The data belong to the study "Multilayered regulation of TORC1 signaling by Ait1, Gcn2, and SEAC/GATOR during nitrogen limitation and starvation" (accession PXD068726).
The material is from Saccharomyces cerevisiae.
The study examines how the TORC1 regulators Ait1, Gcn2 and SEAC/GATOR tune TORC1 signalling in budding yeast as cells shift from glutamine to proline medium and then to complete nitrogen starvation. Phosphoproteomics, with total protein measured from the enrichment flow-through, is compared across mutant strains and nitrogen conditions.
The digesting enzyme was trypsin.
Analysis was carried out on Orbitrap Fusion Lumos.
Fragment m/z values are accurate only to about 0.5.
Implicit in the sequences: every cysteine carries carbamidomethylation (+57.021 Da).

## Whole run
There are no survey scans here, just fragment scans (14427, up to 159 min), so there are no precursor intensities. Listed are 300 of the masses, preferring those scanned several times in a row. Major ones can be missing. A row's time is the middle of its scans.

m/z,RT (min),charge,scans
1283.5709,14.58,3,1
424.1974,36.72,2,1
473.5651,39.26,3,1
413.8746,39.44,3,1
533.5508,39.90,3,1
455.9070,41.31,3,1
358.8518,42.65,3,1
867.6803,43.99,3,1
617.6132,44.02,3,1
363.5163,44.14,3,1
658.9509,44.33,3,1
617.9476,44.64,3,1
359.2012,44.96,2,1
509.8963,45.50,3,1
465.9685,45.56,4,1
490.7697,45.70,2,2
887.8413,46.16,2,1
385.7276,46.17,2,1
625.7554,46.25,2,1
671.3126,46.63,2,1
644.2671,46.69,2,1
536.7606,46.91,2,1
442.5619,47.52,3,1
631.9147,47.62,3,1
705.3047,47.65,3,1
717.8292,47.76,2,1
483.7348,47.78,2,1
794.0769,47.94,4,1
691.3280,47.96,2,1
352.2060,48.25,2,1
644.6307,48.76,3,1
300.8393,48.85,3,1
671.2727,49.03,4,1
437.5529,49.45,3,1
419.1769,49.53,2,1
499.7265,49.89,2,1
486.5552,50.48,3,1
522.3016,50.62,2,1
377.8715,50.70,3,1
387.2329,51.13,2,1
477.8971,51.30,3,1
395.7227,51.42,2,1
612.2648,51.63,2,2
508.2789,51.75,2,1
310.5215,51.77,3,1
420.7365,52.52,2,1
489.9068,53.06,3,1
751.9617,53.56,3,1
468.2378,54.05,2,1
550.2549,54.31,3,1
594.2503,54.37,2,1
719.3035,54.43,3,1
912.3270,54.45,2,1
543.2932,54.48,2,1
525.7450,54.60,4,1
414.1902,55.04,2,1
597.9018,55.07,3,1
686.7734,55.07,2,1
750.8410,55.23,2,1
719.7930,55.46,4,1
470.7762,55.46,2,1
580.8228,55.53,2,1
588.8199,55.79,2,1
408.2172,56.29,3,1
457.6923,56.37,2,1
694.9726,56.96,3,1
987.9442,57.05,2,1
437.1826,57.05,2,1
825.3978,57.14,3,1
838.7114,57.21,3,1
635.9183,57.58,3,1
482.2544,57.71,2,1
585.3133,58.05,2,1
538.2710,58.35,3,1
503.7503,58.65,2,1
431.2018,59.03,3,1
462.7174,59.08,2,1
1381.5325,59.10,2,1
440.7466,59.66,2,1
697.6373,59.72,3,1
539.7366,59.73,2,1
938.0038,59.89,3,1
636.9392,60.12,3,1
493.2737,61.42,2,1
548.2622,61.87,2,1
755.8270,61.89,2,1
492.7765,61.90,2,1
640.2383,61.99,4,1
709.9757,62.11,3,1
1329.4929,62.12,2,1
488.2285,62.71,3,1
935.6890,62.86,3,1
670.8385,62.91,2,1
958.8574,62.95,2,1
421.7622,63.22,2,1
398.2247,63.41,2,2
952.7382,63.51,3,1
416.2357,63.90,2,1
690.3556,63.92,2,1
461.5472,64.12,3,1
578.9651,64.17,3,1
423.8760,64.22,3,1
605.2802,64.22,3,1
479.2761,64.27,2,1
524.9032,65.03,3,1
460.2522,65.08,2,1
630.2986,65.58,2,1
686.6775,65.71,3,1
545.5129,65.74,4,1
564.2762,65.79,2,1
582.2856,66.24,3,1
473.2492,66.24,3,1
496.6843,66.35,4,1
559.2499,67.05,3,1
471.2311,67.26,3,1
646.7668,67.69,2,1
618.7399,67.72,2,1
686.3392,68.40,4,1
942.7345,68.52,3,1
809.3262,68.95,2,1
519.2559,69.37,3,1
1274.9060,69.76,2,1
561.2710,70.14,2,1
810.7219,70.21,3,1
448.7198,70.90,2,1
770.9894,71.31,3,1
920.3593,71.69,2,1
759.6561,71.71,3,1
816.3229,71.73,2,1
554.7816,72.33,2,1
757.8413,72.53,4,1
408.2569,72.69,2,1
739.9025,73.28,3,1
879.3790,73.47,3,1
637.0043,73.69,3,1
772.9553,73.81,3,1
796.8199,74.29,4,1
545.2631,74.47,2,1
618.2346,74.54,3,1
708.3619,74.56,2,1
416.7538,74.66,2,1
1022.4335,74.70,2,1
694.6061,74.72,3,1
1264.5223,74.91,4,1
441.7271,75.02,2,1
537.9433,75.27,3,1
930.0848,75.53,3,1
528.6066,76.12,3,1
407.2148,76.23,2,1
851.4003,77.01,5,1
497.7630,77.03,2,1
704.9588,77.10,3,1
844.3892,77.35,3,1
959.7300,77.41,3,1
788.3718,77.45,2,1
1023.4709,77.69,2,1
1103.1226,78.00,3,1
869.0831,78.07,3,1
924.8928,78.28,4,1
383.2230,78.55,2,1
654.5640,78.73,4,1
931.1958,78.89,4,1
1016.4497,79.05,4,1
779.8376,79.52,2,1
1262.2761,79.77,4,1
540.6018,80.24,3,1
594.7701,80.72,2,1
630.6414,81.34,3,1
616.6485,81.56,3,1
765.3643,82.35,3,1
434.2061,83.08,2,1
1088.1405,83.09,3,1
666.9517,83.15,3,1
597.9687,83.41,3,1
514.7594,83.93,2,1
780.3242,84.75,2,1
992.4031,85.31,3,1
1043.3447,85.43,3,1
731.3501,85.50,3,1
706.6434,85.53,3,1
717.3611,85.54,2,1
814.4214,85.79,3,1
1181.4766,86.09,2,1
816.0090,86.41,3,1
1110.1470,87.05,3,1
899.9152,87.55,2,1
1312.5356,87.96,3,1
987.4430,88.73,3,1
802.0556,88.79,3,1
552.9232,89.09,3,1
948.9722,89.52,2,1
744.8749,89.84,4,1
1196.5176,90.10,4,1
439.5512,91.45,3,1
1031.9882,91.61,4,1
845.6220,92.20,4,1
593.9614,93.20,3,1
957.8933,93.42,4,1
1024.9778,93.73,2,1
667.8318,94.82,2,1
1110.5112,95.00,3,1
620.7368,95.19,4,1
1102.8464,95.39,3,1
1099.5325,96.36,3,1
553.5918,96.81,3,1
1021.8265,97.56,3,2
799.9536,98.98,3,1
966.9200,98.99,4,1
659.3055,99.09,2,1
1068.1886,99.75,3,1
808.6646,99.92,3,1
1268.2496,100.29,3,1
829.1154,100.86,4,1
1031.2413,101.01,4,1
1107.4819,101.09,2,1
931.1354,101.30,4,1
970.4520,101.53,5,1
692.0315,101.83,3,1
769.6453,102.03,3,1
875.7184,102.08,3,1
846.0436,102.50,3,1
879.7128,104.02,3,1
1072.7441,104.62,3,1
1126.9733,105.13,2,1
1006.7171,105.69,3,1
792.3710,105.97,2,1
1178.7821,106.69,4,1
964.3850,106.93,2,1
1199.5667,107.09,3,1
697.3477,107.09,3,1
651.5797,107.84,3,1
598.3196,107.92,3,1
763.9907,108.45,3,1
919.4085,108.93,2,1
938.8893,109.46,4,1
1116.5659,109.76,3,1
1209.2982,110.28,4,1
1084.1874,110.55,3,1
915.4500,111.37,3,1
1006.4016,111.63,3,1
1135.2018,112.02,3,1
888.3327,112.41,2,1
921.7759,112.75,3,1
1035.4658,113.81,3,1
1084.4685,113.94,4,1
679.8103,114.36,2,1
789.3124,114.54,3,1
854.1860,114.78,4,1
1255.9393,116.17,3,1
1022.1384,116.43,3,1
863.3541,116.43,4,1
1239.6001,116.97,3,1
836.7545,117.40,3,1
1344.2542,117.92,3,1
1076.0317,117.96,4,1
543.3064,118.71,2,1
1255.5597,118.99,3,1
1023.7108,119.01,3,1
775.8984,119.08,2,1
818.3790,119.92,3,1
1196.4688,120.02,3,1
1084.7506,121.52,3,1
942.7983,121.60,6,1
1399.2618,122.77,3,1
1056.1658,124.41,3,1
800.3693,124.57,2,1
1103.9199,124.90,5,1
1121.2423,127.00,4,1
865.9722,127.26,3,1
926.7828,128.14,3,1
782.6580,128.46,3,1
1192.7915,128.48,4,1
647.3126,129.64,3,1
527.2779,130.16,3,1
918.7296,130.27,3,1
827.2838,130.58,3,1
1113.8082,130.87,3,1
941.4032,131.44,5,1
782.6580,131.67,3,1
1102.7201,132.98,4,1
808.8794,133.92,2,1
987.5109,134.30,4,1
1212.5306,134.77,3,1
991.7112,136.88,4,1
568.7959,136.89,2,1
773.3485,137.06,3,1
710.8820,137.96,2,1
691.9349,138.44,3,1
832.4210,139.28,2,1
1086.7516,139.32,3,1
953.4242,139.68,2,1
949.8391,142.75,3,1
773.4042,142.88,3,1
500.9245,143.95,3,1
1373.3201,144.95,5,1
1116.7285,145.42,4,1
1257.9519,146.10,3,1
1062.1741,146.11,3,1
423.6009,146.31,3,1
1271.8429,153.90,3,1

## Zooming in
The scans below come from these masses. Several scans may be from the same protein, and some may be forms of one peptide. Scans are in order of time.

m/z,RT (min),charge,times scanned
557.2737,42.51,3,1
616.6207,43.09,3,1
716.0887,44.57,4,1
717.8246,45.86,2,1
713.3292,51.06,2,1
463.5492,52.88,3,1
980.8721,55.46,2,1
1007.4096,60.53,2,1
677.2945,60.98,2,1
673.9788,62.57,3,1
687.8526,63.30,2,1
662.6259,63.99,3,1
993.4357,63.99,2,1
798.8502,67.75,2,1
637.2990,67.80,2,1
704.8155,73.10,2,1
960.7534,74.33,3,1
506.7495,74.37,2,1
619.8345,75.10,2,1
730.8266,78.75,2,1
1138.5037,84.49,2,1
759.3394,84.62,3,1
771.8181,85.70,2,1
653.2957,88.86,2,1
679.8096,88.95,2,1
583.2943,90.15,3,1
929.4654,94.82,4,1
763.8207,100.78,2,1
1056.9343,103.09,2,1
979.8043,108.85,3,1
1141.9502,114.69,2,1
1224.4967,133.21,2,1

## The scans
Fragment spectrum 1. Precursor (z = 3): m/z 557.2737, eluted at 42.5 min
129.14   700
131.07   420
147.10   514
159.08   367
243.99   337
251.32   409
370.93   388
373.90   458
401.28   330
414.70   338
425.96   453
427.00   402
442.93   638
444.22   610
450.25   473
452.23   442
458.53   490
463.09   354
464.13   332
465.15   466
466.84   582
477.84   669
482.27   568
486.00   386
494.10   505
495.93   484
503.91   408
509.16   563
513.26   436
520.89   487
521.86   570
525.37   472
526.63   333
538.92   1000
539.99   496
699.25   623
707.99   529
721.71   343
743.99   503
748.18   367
Proposed peptides: unassigned

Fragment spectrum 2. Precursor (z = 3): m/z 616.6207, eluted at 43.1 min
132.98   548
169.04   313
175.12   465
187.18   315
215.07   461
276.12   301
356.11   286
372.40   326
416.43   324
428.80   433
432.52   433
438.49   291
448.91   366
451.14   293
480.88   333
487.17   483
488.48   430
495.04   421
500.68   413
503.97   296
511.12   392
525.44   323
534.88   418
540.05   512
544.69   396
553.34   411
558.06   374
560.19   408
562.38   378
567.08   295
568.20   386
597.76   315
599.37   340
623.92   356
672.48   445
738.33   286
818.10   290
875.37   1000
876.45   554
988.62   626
Proposed peptides: {"VDCNNQELSNNKQER": "probable"}
Source protein: Trehalose synthase complex regulatory subunit TPS3 (TPS3, P38426)
Annotated peaks: 875.37 [y7]; 988.62 [y8]; 876.45 [y7 iso1]; 487.17 [b8^2+]; 175.12 [y1]; 215.07 [b2]; 495.04 [y8^2+]; 560.19 [y4]; 187.18 [a2]; 438.49 [y7^2+]

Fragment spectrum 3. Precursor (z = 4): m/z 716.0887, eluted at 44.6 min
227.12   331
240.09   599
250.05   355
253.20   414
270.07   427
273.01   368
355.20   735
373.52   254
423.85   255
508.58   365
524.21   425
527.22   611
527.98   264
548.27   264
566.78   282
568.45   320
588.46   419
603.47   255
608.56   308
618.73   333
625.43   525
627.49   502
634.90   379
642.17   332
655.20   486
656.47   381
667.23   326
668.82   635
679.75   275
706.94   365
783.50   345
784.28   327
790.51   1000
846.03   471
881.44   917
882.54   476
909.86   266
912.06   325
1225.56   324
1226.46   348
Proposed peptides: {"LRQQQ[+0.9840]QQQDQPEQSEQPEQHQDK": "outside chance", "LRQQQQ[+0.9840]QQDQPEQSEQPEQHQDK": "outside chance", "LRQQ[+0.9840]QQQQDQPEQSEQPEQHQDK": "outside chance", "LRQ[+0.9840]QQQQQDQPEQSEQPEQHQDK": "outside chance"}
Source protein: 26S proteasome regulatory subunit RPN10 (RPN10, P38886), if the peptide is right
Annotated peaks under the best match: 790.51 [y13^2+]; 881.44 [y7]; 527.22 [y4]; 655.20 [y5 or b5]; 882.54 [y7 iso1]; 270.07 [b2]; 783.50 [b6]; 912.06 [y15^2+]; 1225.56 [y10]; 608.56 [y15^3+]

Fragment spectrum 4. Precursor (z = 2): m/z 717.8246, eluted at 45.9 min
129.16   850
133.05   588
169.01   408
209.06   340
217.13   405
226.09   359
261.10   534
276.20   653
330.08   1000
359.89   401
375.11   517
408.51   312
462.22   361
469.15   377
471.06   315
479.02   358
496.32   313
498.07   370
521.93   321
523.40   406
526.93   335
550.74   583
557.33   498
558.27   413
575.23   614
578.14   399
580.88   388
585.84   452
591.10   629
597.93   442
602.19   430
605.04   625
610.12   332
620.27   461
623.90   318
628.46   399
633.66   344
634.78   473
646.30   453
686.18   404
Proposed peptides: {"VDCNNQELSNNK": "probable"}
Source protein: Trehalose synthase complex regulatory subunit TPS3 (TPS3, P38426)
Annotated peaks: 575.23 [y5]; 261.10 [y2]; 375.11 [y3 or b3]; 462.22 [y4]; 471.06 [b4-H2O]

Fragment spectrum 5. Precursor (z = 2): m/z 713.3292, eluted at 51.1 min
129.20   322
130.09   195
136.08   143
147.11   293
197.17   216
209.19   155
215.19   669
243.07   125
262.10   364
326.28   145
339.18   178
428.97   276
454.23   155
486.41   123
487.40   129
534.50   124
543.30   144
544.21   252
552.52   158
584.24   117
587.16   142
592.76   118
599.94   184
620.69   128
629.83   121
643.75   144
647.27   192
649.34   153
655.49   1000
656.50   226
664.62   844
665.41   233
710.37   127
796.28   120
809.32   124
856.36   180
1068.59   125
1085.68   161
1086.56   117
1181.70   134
Proposed peptides: {"EINDIRS[+79.9663]QQDK": "secure"}
Source protein: Fe-S cluster assembly protein DRE2 (DRE2, P36152)
Annotated peaks: 664.62 [p-H3PO4^2+]; 215.19 [a2]; 262.10 [y2]; 129.20 [y1-H2O]; 147.11 [y1]; 428.97 [y7-H3PO4^2+]; 599.94 [y10-H3PO4^2+]; 856.36 [y7-H3PO4]; 339.18 [b3-H2O]; 1085.68 [y9-H3PO4]; 454.23 [b4-H2O]; 543.30 [y9-H3PO4^2+]; 587.16 [y5-H3PO4]; 1181.70 [b10-H3PO4]; 243.07 [b2]; 486.41 [y8-H3PO4^2+]; 1086.56 [y9-H3PO4 iso1]

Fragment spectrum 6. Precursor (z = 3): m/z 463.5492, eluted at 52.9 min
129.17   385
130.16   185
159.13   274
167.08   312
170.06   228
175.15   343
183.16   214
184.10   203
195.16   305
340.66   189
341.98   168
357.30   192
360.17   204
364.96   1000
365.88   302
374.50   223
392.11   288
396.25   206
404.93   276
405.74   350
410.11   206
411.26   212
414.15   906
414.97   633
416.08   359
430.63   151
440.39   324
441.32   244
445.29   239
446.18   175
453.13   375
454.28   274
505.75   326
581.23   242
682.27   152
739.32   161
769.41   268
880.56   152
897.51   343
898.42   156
Proposed peptides: {"NS[+79.9663]PIQSTKYDR": "secure"}
Source protein: Chromatin assembly factor 1 subunit A (RLF2, Q12495)
Annotated peaks: 453.13 [y3]; 897.51 [y7]; 175.15 [y1]; 505.75 [y8^2+]; 404.93 [b7^2+]; 769.41 [y6]; 581.23 [y4]; 341.98 [y5^2+]; 898.42 [y7 iso1]; 682.27 [y5]

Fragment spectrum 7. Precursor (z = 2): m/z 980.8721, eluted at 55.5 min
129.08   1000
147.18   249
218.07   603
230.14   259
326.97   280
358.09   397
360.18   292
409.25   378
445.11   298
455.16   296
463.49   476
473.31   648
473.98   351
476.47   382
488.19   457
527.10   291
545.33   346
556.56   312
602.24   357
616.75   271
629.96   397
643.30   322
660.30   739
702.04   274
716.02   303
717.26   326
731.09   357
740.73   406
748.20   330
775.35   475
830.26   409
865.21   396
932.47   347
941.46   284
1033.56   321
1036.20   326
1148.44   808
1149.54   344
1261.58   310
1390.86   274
Proposed peptides: {"GGKDDEIDEEDDS[+79.9663]EEAK": "secure"}
Source protein: ATP-dependent RNA helicase DRS1 (DRS1, P32892)
Annotated peaks: 129.08 [y1-H2O]; 1148.44 [y10-H3PO4]; 660.30 [y6-H3PO4]; 473.31 [b5]; 218.07 [y2]; 775.35 [y7-H3PO4]; 830.26 [b8]; 358.09 [b4]; 476.47 [y4]; 602.24 [b6]; 545.33 [y5-H3PO4]; 1149.54 [y10-H3PO4 iso1]; 643.30 [y5]; 1033.56 [y9-H3PO4]; 1261.58 [y11-H3PO4]; 445.11 [a5]; 455.16 [b5-H2O]; 941.46 [b9-H2O]; 147.18 [y1]

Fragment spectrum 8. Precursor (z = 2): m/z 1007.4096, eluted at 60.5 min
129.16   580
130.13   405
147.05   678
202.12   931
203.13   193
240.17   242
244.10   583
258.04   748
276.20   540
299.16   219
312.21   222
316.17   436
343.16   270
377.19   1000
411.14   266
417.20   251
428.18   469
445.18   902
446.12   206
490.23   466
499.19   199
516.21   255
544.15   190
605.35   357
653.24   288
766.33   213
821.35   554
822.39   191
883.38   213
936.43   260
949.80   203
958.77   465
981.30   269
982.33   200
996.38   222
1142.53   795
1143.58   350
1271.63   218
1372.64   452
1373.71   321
Proposed peptides: {"SNNEVTEHS[+79.9663]DSEDLTEK": "probable"}
Source protein: Altered inheritance of mitochondria protein 21 (AIM21, P40563)
Annotated peaks: 377.19 [y3]; 202.12 [b2]; 445.18 [b4]; 1142.53 [y10-H3PO4]; 147.05 [y1]; 129.16 [y1-H2O]; 821.35 [y7]; 276.20 [y2]; 428.18 [b4-NH3]; 490.23 [y4]; 958.77 [p-H3PO4^2+]; 1372.64 [y12-H3PO4]; 316.17 [b3]; 605.35 [y5]; 1143.58 [y10-H3PO4 iso1]; 1373.71 [y12-H3PO4 iso1]; 936.43 [y8]; 516.21 [a5]; 417.20 [a4]; 299.16 [b3-NH3]; 1271.63 [y11-H3PO4]; 883.38 [a8]; 446.12 [b4 iso1]; 822.39 [y7 iso1]; 544.15 [b5]

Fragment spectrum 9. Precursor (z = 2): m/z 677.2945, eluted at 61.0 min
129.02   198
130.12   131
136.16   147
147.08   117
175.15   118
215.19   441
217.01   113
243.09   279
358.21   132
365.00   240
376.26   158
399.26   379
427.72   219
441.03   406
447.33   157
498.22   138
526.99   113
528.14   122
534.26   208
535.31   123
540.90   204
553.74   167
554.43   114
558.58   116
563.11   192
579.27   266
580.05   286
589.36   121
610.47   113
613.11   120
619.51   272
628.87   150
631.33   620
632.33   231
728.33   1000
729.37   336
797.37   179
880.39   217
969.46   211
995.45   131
Proposed peptides: {"IEDTS[+79.9663]PPSANSR": "probable"}
Source protein: Ino eighty subunit 4 (IES4, Q08561)
Annotated peaks: 728.33 [y7]; 631.33 [y6]; 215.19 [a2]; 399.26 [y8-H3PO4^2+]; 729.37 [y7 iso1]; 243.09 [b2]; 632.33 [y6 iso1]; 880.39 [b9-H3PO4]; 534.26 [y5]; 797.37 [y8-H3PO4]; 376.26 [y3]; 447.33 [y4]; 358.21 [b3]; 528.14 [b5-H3PO4]; 175.15 [y1]

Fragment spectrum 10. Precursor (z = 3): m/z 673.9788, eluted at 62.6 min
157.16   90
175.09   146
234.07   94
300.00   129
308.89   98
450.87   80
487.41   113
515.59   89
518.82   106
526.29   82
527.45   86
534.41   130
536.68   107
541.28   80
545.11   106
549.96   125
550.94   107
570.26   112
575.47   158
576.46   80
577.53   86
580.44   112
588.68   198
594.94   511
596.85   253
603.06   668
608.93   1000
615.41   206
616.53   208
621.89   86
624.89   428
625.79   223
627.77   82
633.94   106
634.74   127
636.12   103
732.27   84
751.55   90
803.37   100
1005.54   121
Proposed peptides: {"RVSGSTAGDSSIASS[+79.9663]SSNLR at M+1": "outside chance", "RVSGSTAGDSSIAS[+79.9663]SSSNLR at M+1": "outside chance", "RVSGSTAGDSSIASSSS[+79.9663]NLR at M+1": "outside chance", "RVSGSTAGDSSIASSS[+79.9663]SNLR at M+1": "outside chance"}
Source protein: Trehalose synthase complex regulatory subunit TPS3 (TPS3, P38426), if the peptide is right
Annotated peaks under the best match: 594.94 [y11^2+]; 175.09 [y1]; 1005.54 [b11]; 487.41 [b5]; 803.37 [y8-H3PO4 or a9]; 157.16 [y1-H2O]; 450.87 [b10-H2O^2+]

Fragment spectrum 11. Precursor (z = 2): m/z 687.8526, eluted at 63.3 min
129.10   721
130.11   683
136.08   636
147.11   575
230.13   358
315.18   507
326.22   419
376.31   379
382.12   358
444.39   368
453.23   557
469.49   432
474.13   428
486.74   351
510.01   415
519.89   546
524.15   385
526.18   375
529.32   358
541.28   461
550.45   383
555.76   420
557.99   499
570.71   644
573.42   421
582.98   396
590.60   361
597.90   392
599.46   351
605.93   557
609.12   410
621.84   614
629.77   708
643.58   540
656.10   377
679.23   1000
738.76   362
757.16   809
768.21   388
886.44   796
Proposed peptides: no peptide assigned

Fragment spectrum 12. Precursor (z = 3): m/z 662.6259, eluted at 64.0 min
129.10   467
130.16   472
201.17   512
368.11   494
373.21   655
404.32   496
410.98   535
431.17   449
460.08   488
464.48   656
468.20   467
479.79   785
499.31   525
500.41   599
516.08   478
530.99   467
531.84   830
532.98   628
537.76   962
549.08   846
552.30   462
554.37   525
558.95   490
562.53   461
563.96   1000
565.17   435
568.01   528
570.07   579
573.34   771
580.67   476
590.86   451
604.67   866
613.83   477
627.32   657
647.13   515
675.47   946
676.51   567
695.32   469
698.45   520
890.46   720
Proposed peptides: {"S[+79.9663]NSDLQAQTASQSQSPEK": "favoured", "SNS[+79.9663]DLQAQTASQSQSPEK": "outside chance"}
Source protein: Chromatin assembly factor 1 subunit A (RLF2, Q12495)
Annotated peaks under the best match: 675.47 [y6]; 549.08 [b10^2+]; 531.84 [y10^2+]; 890.46 [y8]; 627.32 [b6-H3PO4]; 464.48 [b9-H3PO4^2+]; 373.21 [y3]; 460.08 [y4]; 695.32 [y13^2+]; 129.10 [y1-H2O]

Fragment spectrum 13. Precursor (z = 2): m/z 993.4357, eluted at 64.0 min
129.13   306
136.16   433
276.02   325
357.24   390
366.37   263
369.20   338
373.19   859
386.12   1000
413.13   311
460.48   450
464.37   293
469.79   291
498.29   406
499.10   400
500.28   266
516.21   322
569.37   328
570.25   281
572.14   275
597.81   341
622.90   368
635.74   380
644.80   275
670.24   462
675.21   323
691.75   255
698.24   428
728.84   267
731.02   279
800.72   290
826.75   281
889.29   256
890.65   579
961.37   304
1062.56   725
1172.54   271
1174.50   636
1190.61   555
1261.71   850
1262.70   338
Proposed peptides: {"S[+79.9663]NSDLQAQTASQSQSPEK": "favoured", "SNS[+79.9663]DLQAQTASQSQSPEK": "outside chance"}
Source protein: Chromatin assembly factor 1 subunit A (RLF2, Q12495)
Annotated peaks under the best match: 386.12 [b4-H3PO4]; 373.19 [y3]; 1261.71 [y12]; 1062.56 [y10]; 890.65 [y8]; 1190.61 [y11]; 460.48 [y4]; 698.24 [b7-H3PO4]; 369.20 [b3]; 1262.70 [y12 iso1]; 276.02 [y2]; 675.21 [y6]; 129.13 [y1-H2O]; 961.37 [y9]; 800.72 [y15-H2O^2+]; 1172.54 [y11-H2O]

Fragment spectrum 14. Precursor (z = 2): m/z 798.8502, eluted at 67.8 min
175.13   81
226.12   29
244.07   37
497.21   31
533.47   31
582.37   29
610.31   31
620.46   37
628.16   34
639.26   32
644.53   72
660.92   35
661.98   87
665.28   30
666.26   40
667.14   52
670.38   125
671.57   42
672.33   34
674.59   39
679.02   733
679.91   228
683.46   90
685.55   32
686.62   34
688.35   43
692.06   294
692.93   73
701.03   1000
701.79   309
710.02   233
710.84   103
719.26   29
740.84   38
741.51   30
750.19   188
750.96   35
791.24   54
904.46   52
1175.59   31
Proposed peptides: {"S[+79.9663]RTTS[+79.9663]LGNSGSTIR": "outside chance", "S[+79.9663]RT[+79.9663]TSLGNSGSTIR": "outside chance", "SRT[+79.9663]TS[+79.9663]LGNSGSTIR": "outside chance", "S[+79.9663]RTT[+79.9663]SLGNSGSTIR": "outside chance"}
Source protein: Eisosome protein SEG2 (SEG2, P34250), if the peptide is right
Annotated peaks under the best match: 750.19 [p-H3PO4^2+]; 175.13 [y1]; 791.24 [y8]; 904.46 [y9]; 666.26 [y13-H3PO4^2+]; 620.46 [y6]; 533.47 [y5]; 1175.59 [y12-H3PO4]; 665.28 [a5]; 226.12 [b2-H3PO4]

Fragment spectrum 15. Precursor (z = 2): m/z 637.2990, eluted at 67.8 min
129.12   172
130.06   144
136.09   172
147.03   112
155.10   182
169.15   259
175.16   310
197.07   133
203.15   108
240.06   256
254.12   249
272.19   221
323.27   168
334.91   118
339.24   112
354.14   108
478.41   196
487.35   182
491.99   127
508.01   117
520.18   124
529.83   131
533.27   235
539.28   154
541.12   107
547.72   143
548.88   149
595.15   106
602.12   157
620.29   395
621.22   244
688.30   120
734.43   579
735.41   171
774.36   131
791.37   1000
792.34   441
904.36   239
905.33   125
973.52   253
Proposed peptides: {"TTS[+79.9663]LGNSGSTIR": "probable"}
Source protein: Eisosome protein SEG2 (SEG2, P34250)
Annotated peaks: 791.37 [y8]; 734.43 [y7]; 792.34 [y8 iso1]; 620.29 [y6]; 175.16 [y1 or a2]; 973.52 [y10-H3PO4]; 904.36 [y9]; 533.27 [y5]; 272.19 [b3-H3PO4]; 487.35 [y10-H3PO4^2+]; 735.41 [y7 iso1]; 774.36 [y8-NH3]; 905.33 [y9 iso1]; 203.15 [b2]

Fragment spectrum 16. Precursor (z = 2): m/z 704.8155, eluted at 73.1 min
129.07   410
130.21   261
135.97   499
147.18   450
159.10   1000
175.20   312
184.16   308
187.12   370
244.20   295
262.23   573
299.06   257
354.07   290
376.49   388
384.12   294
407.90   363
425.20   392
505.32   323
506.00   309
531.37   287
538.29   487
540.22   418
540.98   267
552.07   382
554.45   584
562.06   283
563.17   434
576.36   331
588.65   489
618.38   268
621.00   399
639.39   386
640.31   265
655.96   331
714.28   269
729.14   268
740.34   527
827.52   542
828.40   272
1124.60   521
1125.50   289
Proposed peptides: {"SVNS[+79.9663]NSTTLYSR": "probable"}
Source protein: Guanine-nucleotide exchange factor YEL1 (YEL1, P34225)
Annotated peaks: 159.10 [a2]; 262.23 [y2]; 827.52 [y7]; 740.34 [y6]; 1124.60 [y10-H3PO4]; 135.97 [immonium Y]; 538.29 [y4]; 425.20 [y3]; 639.39 [y5]; 187.12 [b2]; 655.96 [p-H3PO4^2+]; 175.20 [y1]; 506.00 [y9-H3PO4^2+]; 244.20 [y2-H2O]; 1125.50 [y10-H3PO4 iso1]; 828.40 [y7 iso1]

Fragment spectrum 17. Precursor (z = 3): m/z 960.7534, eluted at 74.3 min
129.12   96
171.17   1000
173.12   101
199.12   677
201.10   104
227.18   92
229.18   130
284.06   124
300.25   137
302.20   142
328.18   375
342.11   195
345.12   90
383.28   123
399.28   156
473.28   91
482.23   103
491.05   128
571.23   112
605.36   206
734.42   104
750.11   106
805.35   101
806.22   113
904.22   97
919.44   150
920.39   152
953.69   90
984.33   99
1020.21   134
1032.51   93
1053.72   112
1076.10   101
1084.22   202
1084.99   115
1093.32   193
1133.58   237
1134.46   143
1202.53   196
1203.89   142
Proposed peptides: {"VVEATPEDGTASS[+79.9663]QKS[+79.9663]TINAENENTK": "outside chance", "VVEATPEDGTAS[+79.9663]SQKS[+79.9663]TINAENENTK": "outside chance", "VVEATPEDGT[+79.9663]ASSQKS[+79.9663]TINAENENTK": "outside chance", "VVEATPEDGTAS[+79.9663]S[+79.9663]QKSTINAENENTK": "outside chance"}
Source protein: Transcription factor SPN1 (SPN1, Q06505), if the peptide is right
Annotated peaks under the best match: 171.17 [a2]; 199.12 [b2]; 328.18 [b3]; 1133.58 [y10]; 605.36 [y5]; 1202.53 [y11-H3PO4]; 399.28 [b4]; 919.44 [y8]; 1134.46 [y10 iso1]; 300.25 [a3]; 734.42 [y6]; 482.23 [b5-H2O]; 805.35 [y7]; 129.12 [y1-H2O]; 1032.51 [y9]; 473.28 [y4-H2O]

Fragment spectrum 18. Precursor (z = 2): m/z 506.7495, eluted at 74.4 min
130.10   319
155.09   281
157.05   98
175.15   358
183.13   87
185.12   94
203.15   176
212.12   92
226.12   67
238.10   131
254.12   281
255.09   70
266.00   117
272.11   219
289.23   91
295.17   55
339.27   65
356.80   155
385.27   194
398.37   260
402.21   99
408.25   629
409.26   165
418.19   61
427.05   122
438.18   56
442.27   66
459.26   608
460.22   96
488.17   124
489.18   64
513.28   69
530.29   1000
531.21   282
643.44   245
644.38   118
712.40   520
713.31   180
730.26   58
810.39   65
Proposed peptides: {"TTS[+79.9663]IAGINR": "secure"}
Source protein: Eisosome protein SEG2 (SEG2, P34250)
Annotated peaks: 530.29 [y5]; 459.26 [y4]; 712.40 [y7-H3PO4]; 175.15 [y1 or a2]; 531.21 [y5 iso1]; 643.44 [y6]; 272.11 [b3-H3PO4 or y2-NH3]; 385.27 [y3-NH3 or b4-H3PO4]; 713.31 [y7-H3PO4 iso1]; 203.15 [b2]; 356.80 [y7-H3PO4^2+]; 644.38 [y6 iso1]; 402.21 [y3]; 157.05 [y1-H2O]; 460.22 [y4 iso1]; 185.12 [b2-H2O]; 289.23 [y2]; 442.27 [y4-NH3]

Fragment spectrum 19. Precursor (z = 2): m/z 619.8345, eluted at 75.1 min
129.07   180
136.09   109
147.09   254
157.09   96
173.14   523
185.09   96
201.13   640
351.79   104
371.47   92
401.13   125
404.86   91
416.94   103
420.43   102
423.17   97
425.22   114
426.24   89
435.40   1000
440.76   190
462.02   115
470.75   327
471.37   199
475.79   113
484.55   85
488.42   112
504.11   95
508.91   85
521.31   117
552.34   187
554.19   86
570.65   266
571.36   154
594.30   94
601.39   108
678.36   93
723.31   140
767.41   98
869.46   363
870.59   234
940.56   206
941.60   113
Proposed peptides: {"SIAPS[+79.9663]SRLSIK": "outside chance", "SIAPSSRLS[+79.9663]IK": "outside chance", "SIAPSS[+79.9663]RLSIK": "outside chance"}
Source protein: Cytoplasmic export protein 1 (CEX1, Q12453)
Annotated peaks under the best match: 435.40 [y8-H3PO4^2+]; 201.13 [b2]; 173.14 [a2]; 869.46 [y8-H3PO4]; 470.75 [y9-H3PO4^2+]; 147.09 [y1]; 940.56 [y9-H3PO4]; 129.07 [y1-H2O]; 941.60 [y9-H3PO4 iso1]; 484.55 [y8^2+]

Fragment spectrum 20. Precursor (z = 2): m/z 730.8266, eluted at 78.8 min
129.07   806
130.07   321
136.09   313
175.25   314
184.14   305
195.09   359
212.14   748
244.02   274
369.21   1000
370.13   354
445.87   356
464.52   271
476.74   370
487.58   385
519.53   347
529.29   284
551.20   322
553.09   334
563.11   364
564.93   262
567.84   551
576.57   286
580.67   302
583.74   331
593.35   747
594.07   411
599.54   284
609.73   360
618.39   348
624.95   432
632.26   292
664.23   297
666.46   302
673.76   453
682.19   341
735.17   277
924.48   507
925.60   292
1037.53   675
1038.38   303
Proposed peptides: {"NPNLS[+79.9663]FDSHPPR": "probable"}
Source protein: Trehalose synthase complex regulatory subunit TPS3 (TPS3, P38426)
Annotated peaks: 369.21 [y3]; 212.14 [b2]; 593.35 [y5]; 1037.53 [y9-H3PO4]; 924.48 [y8-H3PO4]; 673.76 [y11^2+]; 195.09 [b2-NH3]; 370.13 [y3 iso1]; 519.53 [y9-H3PO4^2+]; 682.19 [p-H3PO4^2+]; 175.25 [y1]; 184.14 [a2]; 1038.38 [y9-H3PO4 iso1]; 925.60 [y8-H3PO4 iso1]; 576.57 [y10-H3PO4^2+]; 735.17 [b6-H2O]

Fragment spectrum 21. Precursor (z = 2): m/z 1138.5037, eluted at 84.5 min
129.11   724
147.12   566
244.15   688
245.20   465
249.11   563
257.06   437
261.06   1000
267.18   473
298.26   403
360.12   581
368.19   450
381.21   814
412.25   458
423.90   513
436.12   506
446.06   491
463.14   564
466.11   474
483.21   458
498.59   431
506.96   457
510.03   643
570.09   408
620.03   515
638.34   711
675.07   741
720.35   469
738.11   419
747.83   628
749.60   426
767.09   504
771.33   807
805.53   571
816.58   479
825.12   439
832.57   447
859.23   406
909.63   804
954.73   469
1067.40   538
Proposed peptides: {"NEHEGAEGNESAIS[+79.9663]PSNLVNK": "probable", "NEHEGAEGNES[+79.9663]AISPSNLVNK": "outside chance"}
Source protein: Altered inheritance of mitochondria protein 21 (AIM21, P40563)
Annotated peaks under the best match: 261.06 [y2]; 381.21 [b3]; 771.33 [y7]; 129.11 [y1-H2O]; 638.34 [b6]; 244.15 [b2]; 510.03 [b4]; 360.12 [y3]; 147.12 [y1]; 1067.40 [b10]; 767.09 [b7]

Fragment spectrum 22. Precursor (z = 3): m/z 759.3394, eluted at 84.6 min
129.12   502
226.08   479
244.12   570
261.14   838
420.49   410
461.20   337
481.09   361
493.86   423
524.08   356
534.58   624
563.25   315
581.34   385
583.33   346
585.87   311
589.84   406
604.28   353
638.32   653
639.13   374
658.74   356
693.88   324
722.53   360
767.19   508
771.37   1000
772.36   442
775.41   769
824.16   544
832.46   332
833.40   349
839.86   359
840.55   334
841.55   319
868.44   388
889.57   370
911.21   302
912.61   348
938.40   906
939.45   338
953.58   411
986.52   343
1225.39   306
The same neutral mass as scan 21, at another charge and at about the same time. Recurring here: scan 21's b2, b6, b7, y2 and y7.
Proposed peptides: {"NEHEGAEGNESAIS[+79.9663]PSNLVNK": "uncertain", "NEHEGAEGNESAISPS[+79.9663]NLVNK": "outside chance", "NEHEGAEGNES[+79.9663]AISPSNLVNK": "outside chance"}
Source protein: Altered inheritance of mitochondria protein 21 (AIM21, P40563)
Annotated peaks under the best match: 771.37 [y7]; 938.40 [y8 or b9]; 261.14 [y2]; 638.32 [b6]; 534.58 [b10^2+]; 244.12 [b2]; 824.16 [b8]; 767.19 [b7]; 129.12 [y1-H2O]; 772.36 [y7 iso1]; 953.58 [y9-H3PO4]; 1225.39 [b12]

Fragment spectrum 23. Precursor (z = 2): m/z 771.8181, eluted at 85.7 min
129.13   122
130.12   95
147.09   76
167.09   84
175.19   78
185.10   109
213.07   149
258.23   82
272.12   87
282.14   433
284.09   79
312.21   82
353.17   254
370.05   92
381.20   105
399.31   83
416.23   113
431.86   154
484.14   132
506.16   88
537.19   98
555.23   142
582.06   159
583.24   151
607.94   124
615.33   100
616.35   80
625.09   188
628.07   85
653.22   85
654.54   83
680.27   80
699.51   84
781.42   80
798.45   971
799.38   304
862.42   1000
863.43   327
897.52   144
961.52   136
Proposed peptides: {"SDS[+79.9663]PDVPSM[+15.9949]DQIR": "favoured", "S[+79.9663]DSPDVPSM[+15.9949]DQIR": "outside chance"}
Source protein: Chromatin structure-remodeling complex protein RSC30 (RSC30, P38781)
Annotated peaks under the best match: 862.42 [y7]; 863.43 [y7 iso1]; 582.06 [b5]; 431.86 [y7^2+]; 961.52 [y8]; 484.14 [b5-H3PO4]; 416.23 [y3]; 185.10 [b2-H2O]; 370.05 [b3]; 272.12 [b3-H3PO4]; 653.22 [a6]; 399.31 [y3-NH3]; 680.27 [b7-H3PO4]; 175.19 [y1]

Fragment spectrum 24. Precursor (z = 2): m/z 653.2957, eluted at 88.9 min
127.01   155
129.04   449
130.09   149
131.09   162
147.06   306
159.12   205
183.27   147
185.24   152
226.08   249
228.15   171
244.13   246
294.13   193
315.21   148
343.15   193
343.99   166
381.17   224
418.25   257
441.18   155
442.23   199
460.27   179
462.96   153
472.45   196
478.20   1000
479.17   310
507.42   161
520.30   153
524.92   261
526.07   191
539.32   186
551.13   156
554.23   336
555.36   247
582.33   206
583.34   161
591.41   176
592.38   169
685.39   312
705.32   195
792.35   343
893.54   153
Proposed peptides: {"ASS[+79.9663]STSNLPSFK": "favoured", "ASSS[+79.9663]TSNLPSFK": "outside chance", "AS[+79.9663]SSTSNLPSFK": "outside chance"}
Source protein: Fe-S cluster assembly protein DRE2 (DRE2, P36152)
Annotated peaks under the best match: 478.20 [y4]; 129.04 [y1-H2O]; 792.35 [y7]; 479.17 [y4 iso1]; 147.06 [y1]; 381.17 [y3]; 159.12 [b2]; 705.32 [y6]; 294.13 [y2]; 591.41 [y5]; 228.15 [b3-H3PO4]; 131.09 [a2]; 893.54 [y8]; 315.21 [b4-H3PO4]

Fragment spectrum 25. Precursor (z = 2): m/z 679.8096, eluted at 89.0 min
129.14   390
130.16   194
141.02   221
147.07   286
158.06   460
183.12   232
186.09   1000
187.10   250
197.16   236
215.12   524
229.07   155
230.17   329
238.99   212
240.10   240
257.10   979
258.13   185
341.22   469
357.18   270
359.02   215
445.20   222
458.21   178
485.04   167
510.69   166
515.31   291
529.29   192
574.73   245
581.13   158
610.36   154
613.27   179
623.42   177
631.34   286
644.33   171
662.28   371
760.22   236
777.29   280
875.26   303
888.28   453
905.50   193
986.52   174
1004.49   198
Proposed peptides: {"NAAVQDFGVET[+79.9663]K": "secure"}
Source protein: Serine/threonine-protein kinase SSK22 (SSK22, P25390)
Annotated peaks: 186.09 [b2]; 257.10 [b3]; 158.06 [a2]; 129.14 [y1-H2O]; 662.28 [y6-H3PO4]; 230.17 [y2-H3PO4]; 875.26 [y7]; 515.31 [y5-H3PO4]; 147.07 [y1]; 777.29 [y7-H3PO4]; 240.10 [b3-NH3]; 760.22 [y6]; 238.99 [b3-H2O]; 1004.49 [y9-H3PO4]; 905.50 [y8-H3PO4]; 613.27 [y5]; 458.21 [y4-H3PO4]; 229.07 [a3]

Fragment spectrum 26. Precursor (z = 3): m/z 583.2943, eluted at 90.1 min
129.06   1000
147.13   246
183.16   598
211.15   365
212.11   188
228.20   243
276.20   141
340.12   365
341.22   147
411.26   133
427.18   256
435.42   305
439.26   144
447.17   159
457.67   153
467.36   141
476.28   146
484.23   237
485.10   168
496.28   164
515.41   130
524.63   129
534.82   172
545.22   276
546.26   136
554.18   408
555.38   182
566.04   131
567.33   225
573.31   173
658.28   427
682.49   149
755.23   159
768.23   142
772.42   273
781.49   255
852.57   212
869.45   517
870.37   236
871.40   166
Proposed peptides: {"VKPIEVDPNLS[+79.9663]EAEK": "secure"}
Source protein: General amino-acid permease GAP1 (GAP1, P19145)
Annotated peaks: 129.06 [y1-H2O]; 869.45 [y8-H3PO4]; 658.28 [y6-H3PO4]; 211.15 [b2-NH3]; 435.42 [y8-H3PO4^2+ or y7^2+]; 545.22 [y5-H3PO4]; 772.42 [y7-H3PO4]; 781.49 [b7]; 147.13 [y1]; 228.20 [b2]; 484.23 [y8^2+]; 567.33 [b5]; 476.28 [y4]; 276.20 [y2]

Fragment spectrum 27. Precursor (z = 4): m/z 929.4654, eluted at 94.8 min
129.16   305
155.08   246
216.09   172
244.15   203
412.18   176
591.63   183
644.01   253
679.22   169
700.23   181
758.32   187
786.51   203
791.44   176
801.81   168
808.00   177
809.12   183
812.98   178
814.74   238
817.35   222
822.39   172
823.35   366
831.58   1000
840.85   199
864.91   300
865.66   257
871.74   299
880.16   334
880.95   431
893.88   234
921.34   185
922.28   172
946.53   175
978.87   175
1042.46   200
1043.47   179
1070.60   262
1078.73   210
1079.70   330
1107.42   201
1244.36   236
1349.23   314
Proposed peptides: unassigned

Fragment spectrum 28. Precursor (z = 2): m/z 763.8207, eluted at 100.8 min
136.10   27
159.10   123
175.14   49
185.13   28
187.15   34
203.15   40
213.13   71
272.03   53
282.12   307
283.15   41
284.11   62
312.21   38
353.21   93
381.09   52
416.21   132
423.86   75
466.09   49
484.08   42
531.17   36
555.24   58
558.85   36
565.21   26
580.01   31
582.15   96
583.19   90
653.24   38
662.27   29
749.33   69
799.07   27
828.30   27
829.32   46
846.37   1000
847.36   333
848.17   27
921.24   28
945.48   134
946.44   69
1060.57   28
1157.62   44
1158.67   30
Proposed peptides: {"SDS[+79.9663]PDVPSMDQIR": "probable", "S[+79.9663]DSPDVPSMDQIR": "outside chance"}
Source protein: Chromatin structure-remodeling complex protein RSC30 (RSC30, P38781)
Annotated peaks under the best match: 846.37 [y7]; 847.36 [y7 iso1]; 945.48 [y8]; 416.21 [y3]; 582.15 [b5]; 423.86 [y7^2+]; 749.33 [y6]; 946.44 [y8 iso1]; 272.03 [b3-H3PO4]; 829.32 [y7-NH3]; 1157.62 [y10]; 484.08 [b5-H3PO4]; 203.15 [b2]; 653.24 [a6]; 1158.67 [y10 iso1]; 662.27 [y5]; 1060.57 [y9]; 185.13 [b2-H2O]

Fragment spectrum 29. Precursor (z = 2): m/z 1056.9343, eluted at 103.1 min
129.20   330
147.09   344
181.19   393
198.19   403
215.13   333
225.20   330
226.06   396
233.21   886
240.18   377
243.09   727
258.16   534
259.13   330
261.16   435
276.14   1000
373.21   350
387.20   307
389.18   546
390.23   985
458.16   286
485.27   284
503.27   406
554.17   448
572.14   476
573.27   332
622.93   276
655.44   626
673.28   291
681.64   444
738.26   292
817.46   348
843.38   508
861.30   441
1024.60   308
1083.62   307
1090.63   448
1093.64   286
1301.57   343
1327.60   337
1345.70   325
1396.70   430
Proposed peptides: {"IFQNPT[+79.9663]DEESTTS[+79.9663]LNEK": "outside chance", "IFQNPT[+79.9663]DEESTT[+79.9663]SLNEK": "outside chance", "IFQNPT[+79.9663]DEES[+79.9663]TTSLNEK": "outside chance", "IFQNPT[+79.9663]DEEST[+79.9663]TSLNEK": "outside chance"}
Source protein: Altered inheritance of mitochondria protein 21 (AIM21, P40563), if the peptide is right
Annotated peaks under the best match: 276.14 [y2]; 390.23 [y3]; 233.21 [a2]; 243.09 [b2-H2O]; 389.18 [b3]; 261.16 [b2]; 503.27 [y4 or b4]; 147.09 [y1]; 673.28 [y6-H3PO4]; 485.27 [b4-H2O or y4-H2O]; 622.93 [b11-H3PO4^2+]

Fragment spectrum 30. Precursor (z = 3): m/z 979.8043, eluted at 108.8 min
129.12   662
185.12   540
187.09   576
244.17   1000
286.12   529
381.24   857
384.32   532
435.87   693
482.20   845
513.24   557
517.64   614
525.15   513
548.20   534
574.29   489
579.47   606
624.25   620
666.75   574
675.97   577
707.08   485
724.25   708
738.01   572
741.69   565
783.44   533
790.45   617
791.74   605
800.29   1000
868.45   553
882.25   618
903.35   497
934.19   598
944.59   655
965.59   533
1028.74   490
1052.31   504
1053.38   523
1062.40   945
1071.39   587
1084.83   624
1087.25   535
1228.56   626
Proposed peptides: {"IPSSPNQLNTLSDTSNSTLS[+79.9663]PSSFHPK at M+1": "outside chance", "IPSSPNQLNTLSDTSNSTLSPSS[+79.9663]FHPK at M+1": "outside chance", "IPSSPNQLNTLSDTSNSTLSPS[+79.9663]SFHPK at M+1": "outside chance"}
Source protein: DNA repair protein RAD5 (RAD5, P32849), if the peptide is right
Annotated peaks under the best match: 244.17 [y2]; 381.24 [y3]; 482.20 [b5]; 724.25 [b7]; 129.12 [y1-H2O]; 1228.56 [y22^2+]; 868.45 [y8-H3PO4]

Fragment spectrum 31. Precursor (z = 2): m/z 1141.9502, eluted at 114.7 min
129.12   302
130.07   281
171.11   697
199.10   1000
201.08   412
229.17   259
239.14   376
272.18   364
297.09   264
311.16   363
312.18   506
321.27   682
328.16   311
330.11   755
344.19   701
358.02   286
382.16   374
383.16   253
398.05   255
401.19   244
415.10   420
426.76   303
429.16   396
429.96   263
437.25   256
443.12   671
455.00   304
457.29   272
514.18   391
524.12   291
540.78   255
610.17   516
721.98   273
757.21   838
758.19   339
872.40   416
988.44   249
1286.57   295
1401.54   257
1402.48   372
Proposed peptides: {"VVDDLIEDS[+79.9663]DDDDFSSDSSK": "probable"}
Source protein: Fe-S cluster assembly protein DRE2 (DRE2, P36152)
Annotated peaks: 199.10 [b2]; 757.21 [y7]; 171.11 [a2]; 321.27 [y3]; 610.17 [y6]; 872.40 [y8]; 429.16 [b4]; 758.19 [y7 iso1]; 129.12 [y1-H2O]; 1286.57 [y12-H3PO4]; 524.12 [b5-H2O]; 1401.54 [y13-H3PO4]; 401.19 [a4]

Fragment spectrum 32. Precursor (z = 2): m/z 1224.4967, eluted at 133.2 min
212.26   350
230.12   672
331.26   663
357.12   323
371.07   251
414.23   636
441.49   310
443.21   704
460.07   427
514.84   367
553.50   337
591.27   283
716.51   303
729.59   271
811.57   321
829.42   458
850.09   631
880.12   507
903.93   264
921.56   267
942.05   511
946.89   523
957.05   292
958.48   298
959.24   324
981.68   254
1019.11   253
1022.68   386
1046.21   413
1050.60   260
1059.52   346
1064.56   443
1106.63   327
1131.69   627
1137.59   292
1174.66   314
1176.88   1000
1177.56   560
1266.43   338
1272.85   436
Proposed peptides: {"DNDDMEIDDLDTELGSSAT[+79.9663]PSK": "favoured", "DNDDMEIDDLDTELGSS[+79.9663]ATPSK": "outside chance"}
Source protein: Protein phosphatase 2C homolog 3 (PTC3, P34221), if the peptide is right
Annotated peaks under the best match: 443.21 [b4-NH3]; 230.12 [b2]; 331.26 [y3]; 414.23 [y4-H3PO4]; 829.42 [y9-H3PO4]; 1272.85 [y12]; 460.07 [b4]; 212.26 [b2-H2O]; 1059.52 [y11-H3PO4]; 1174.66 [y12-H3PO4]; 716.51 [y8-H3PO4]; 958.48 [y10-H3PO4]; 591.27 [b5]

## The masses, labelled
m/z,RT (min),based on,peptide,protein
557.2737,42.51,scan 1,not assigned,-
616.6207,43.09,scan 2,VDCNNQELSNNKQER,TPS3
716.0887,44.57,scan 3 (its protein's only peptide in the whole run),LRQQQ[+0.9840]QQQDQPEQSEQPEQHQDK (only a guess),"RPN10, if the peptide is right (rests on one peptide)"
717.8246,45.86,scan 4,VDCNNQELSNNK,TPS3
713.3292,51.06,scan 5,EINDIRS[+79.9663]QQDK,DRE2
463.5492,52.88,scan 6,NS[+79.9663]PIQSTKYDR,RLF2
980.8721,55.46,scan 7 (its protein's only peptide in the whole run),GGKDDEIDEEDDS[+79.9663]EEAK,DRS1 (rests on one peptide)
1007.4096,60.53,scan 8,SNNEVTEHS[+79.9663]DSEDLTEK,AIM21
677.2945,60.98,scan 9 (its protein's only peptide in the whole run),IEDTS[+79.9663]PPSANSR,IES4 (rests on one peptide)
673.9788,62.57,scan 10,RVSGSTAGDSSIASS[+79.9663]SSNLR at M+1 (only a guess),"TPS3, if the peptide is right"
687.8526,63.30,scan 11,not assigned,-
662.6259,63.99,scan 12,S[+79.9663]NSDLQAQTASQSQSPEK (site uncertain),RLF2
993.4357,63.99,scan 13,S[+79.9663]NSDLQAQTASQSQSPEK (site uncertain),RLF2
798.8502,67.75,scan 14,S[+79.9663]RTTS[+79.9663]LGNSGSTIR (only a guess),"SEG2, if the peptide is right"
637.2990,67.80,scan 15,TTS[+79.9663]LGNSGSTIR,SEG2
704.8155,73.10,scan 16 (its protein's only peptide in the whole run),SVNS[+79.9663]NSTTLYSR,YEL1 (rests on one peptide)
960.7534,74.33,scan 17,VVEATPEDGTASS[+79.9663]QKS[+79.9663]TINAENENTK (only a guess),"SPN1, if the peptide is right"
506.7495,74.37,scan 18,TTS[+79.9663]IAGINR,SEG2
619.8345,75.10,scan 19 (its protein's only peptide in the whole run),SIAPS[+79.9663]SRLSIK (site uncertain),CEX1 (rests on one peptide)
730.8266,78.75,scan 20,NPNLS[+79.9663]FDSHPPR,TPS3
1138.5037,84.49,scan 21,NEHEGAEGNESAIS[+79.9663]PSNLVNK (site uncertain),AIM21
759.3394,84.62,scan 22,NEHEGAEGNESAIS[+79.9663]PSNLVNK (site uncertain),AIM21
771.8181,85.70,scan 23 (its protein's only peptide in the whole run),SDS[+79.9663]PDVPSM[+15.9949]DQIR (site uncertain),RSC30 (rests on one peptide)
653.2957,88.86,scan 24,ASS[+79.9663]STSNLPSFK (site uncertain),DRE2
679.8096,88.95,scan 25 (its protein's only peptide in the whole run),NAAVQDFGVET[+79.9663]K,SSK22 (rests on one peptide)
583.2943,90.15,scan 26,VKPIEVDPNLS[+79.9663]EAEK,GAP1
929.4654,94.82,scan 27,not assigned,-
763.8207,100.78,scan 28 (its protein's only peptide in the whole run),SDS[+79.9663]PDVPSMDQIR (site uncertain),RSC30 (rests on one peptide)
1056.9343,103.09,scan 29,IFQNPT[+79.9663]DEESTTS[+79.9663]LNEK (only a guess),"AIM21, if the peptide is right"
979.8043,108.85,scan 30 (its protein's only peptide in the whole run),IPSSPNQLNTLSDTSNSTLS[+79.9663]PSSFHPK at M+1 (only a guess),"RAD5, if the peptide is right (rests on one peptide)"
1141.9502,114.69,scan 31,VVDDLIEDS[+79.9663]DDDDFSSDSSK,DRE2
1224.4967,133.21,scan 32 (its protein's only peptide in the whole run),DNDDMEIDDLDTELGSSAT[+79.9663]PSK (uncertain),"PTC3, if the peptide is right (rests on one peptide)"

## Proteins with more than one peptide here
- Scans 2, 4 and 20: 3 peptides of Trehalose synthase complex regulatory subunit TPS3 (TPS3, P38426). These scans cover residues 36-50 and 177-188 of its 1054 residues. Scan 10 may belong here too.
- Scans 5, 24 and 31: 3 peptides of Fe-S cluster assembly protein DRE2 (DRE2, P36152). These scans cover residues 155-166, 198-217 and 277-287 of its 348 residues.
- Scans 6, 12 and 13: 2 peptides of Chromatin assembly factor 1 subunit A (RLF2, Q12495). These scans cover residues 93-103 and 501-518 of its 606 residues.
- Scans 8, 21 and 22: 2 peptides of Altered inheritance of mitochondria protein 21 (AIM21, P40563). These scans cover residues 154-191 of its 679 residues. Scan 29 may belong here too.
- Scans 15 and 18: 2 peptides of Eisosome protein SEG2 (SEG2, P34250). These scans cover residues 43-51 and 135-146 of its 1132 residues. Scan 14 may belong here too.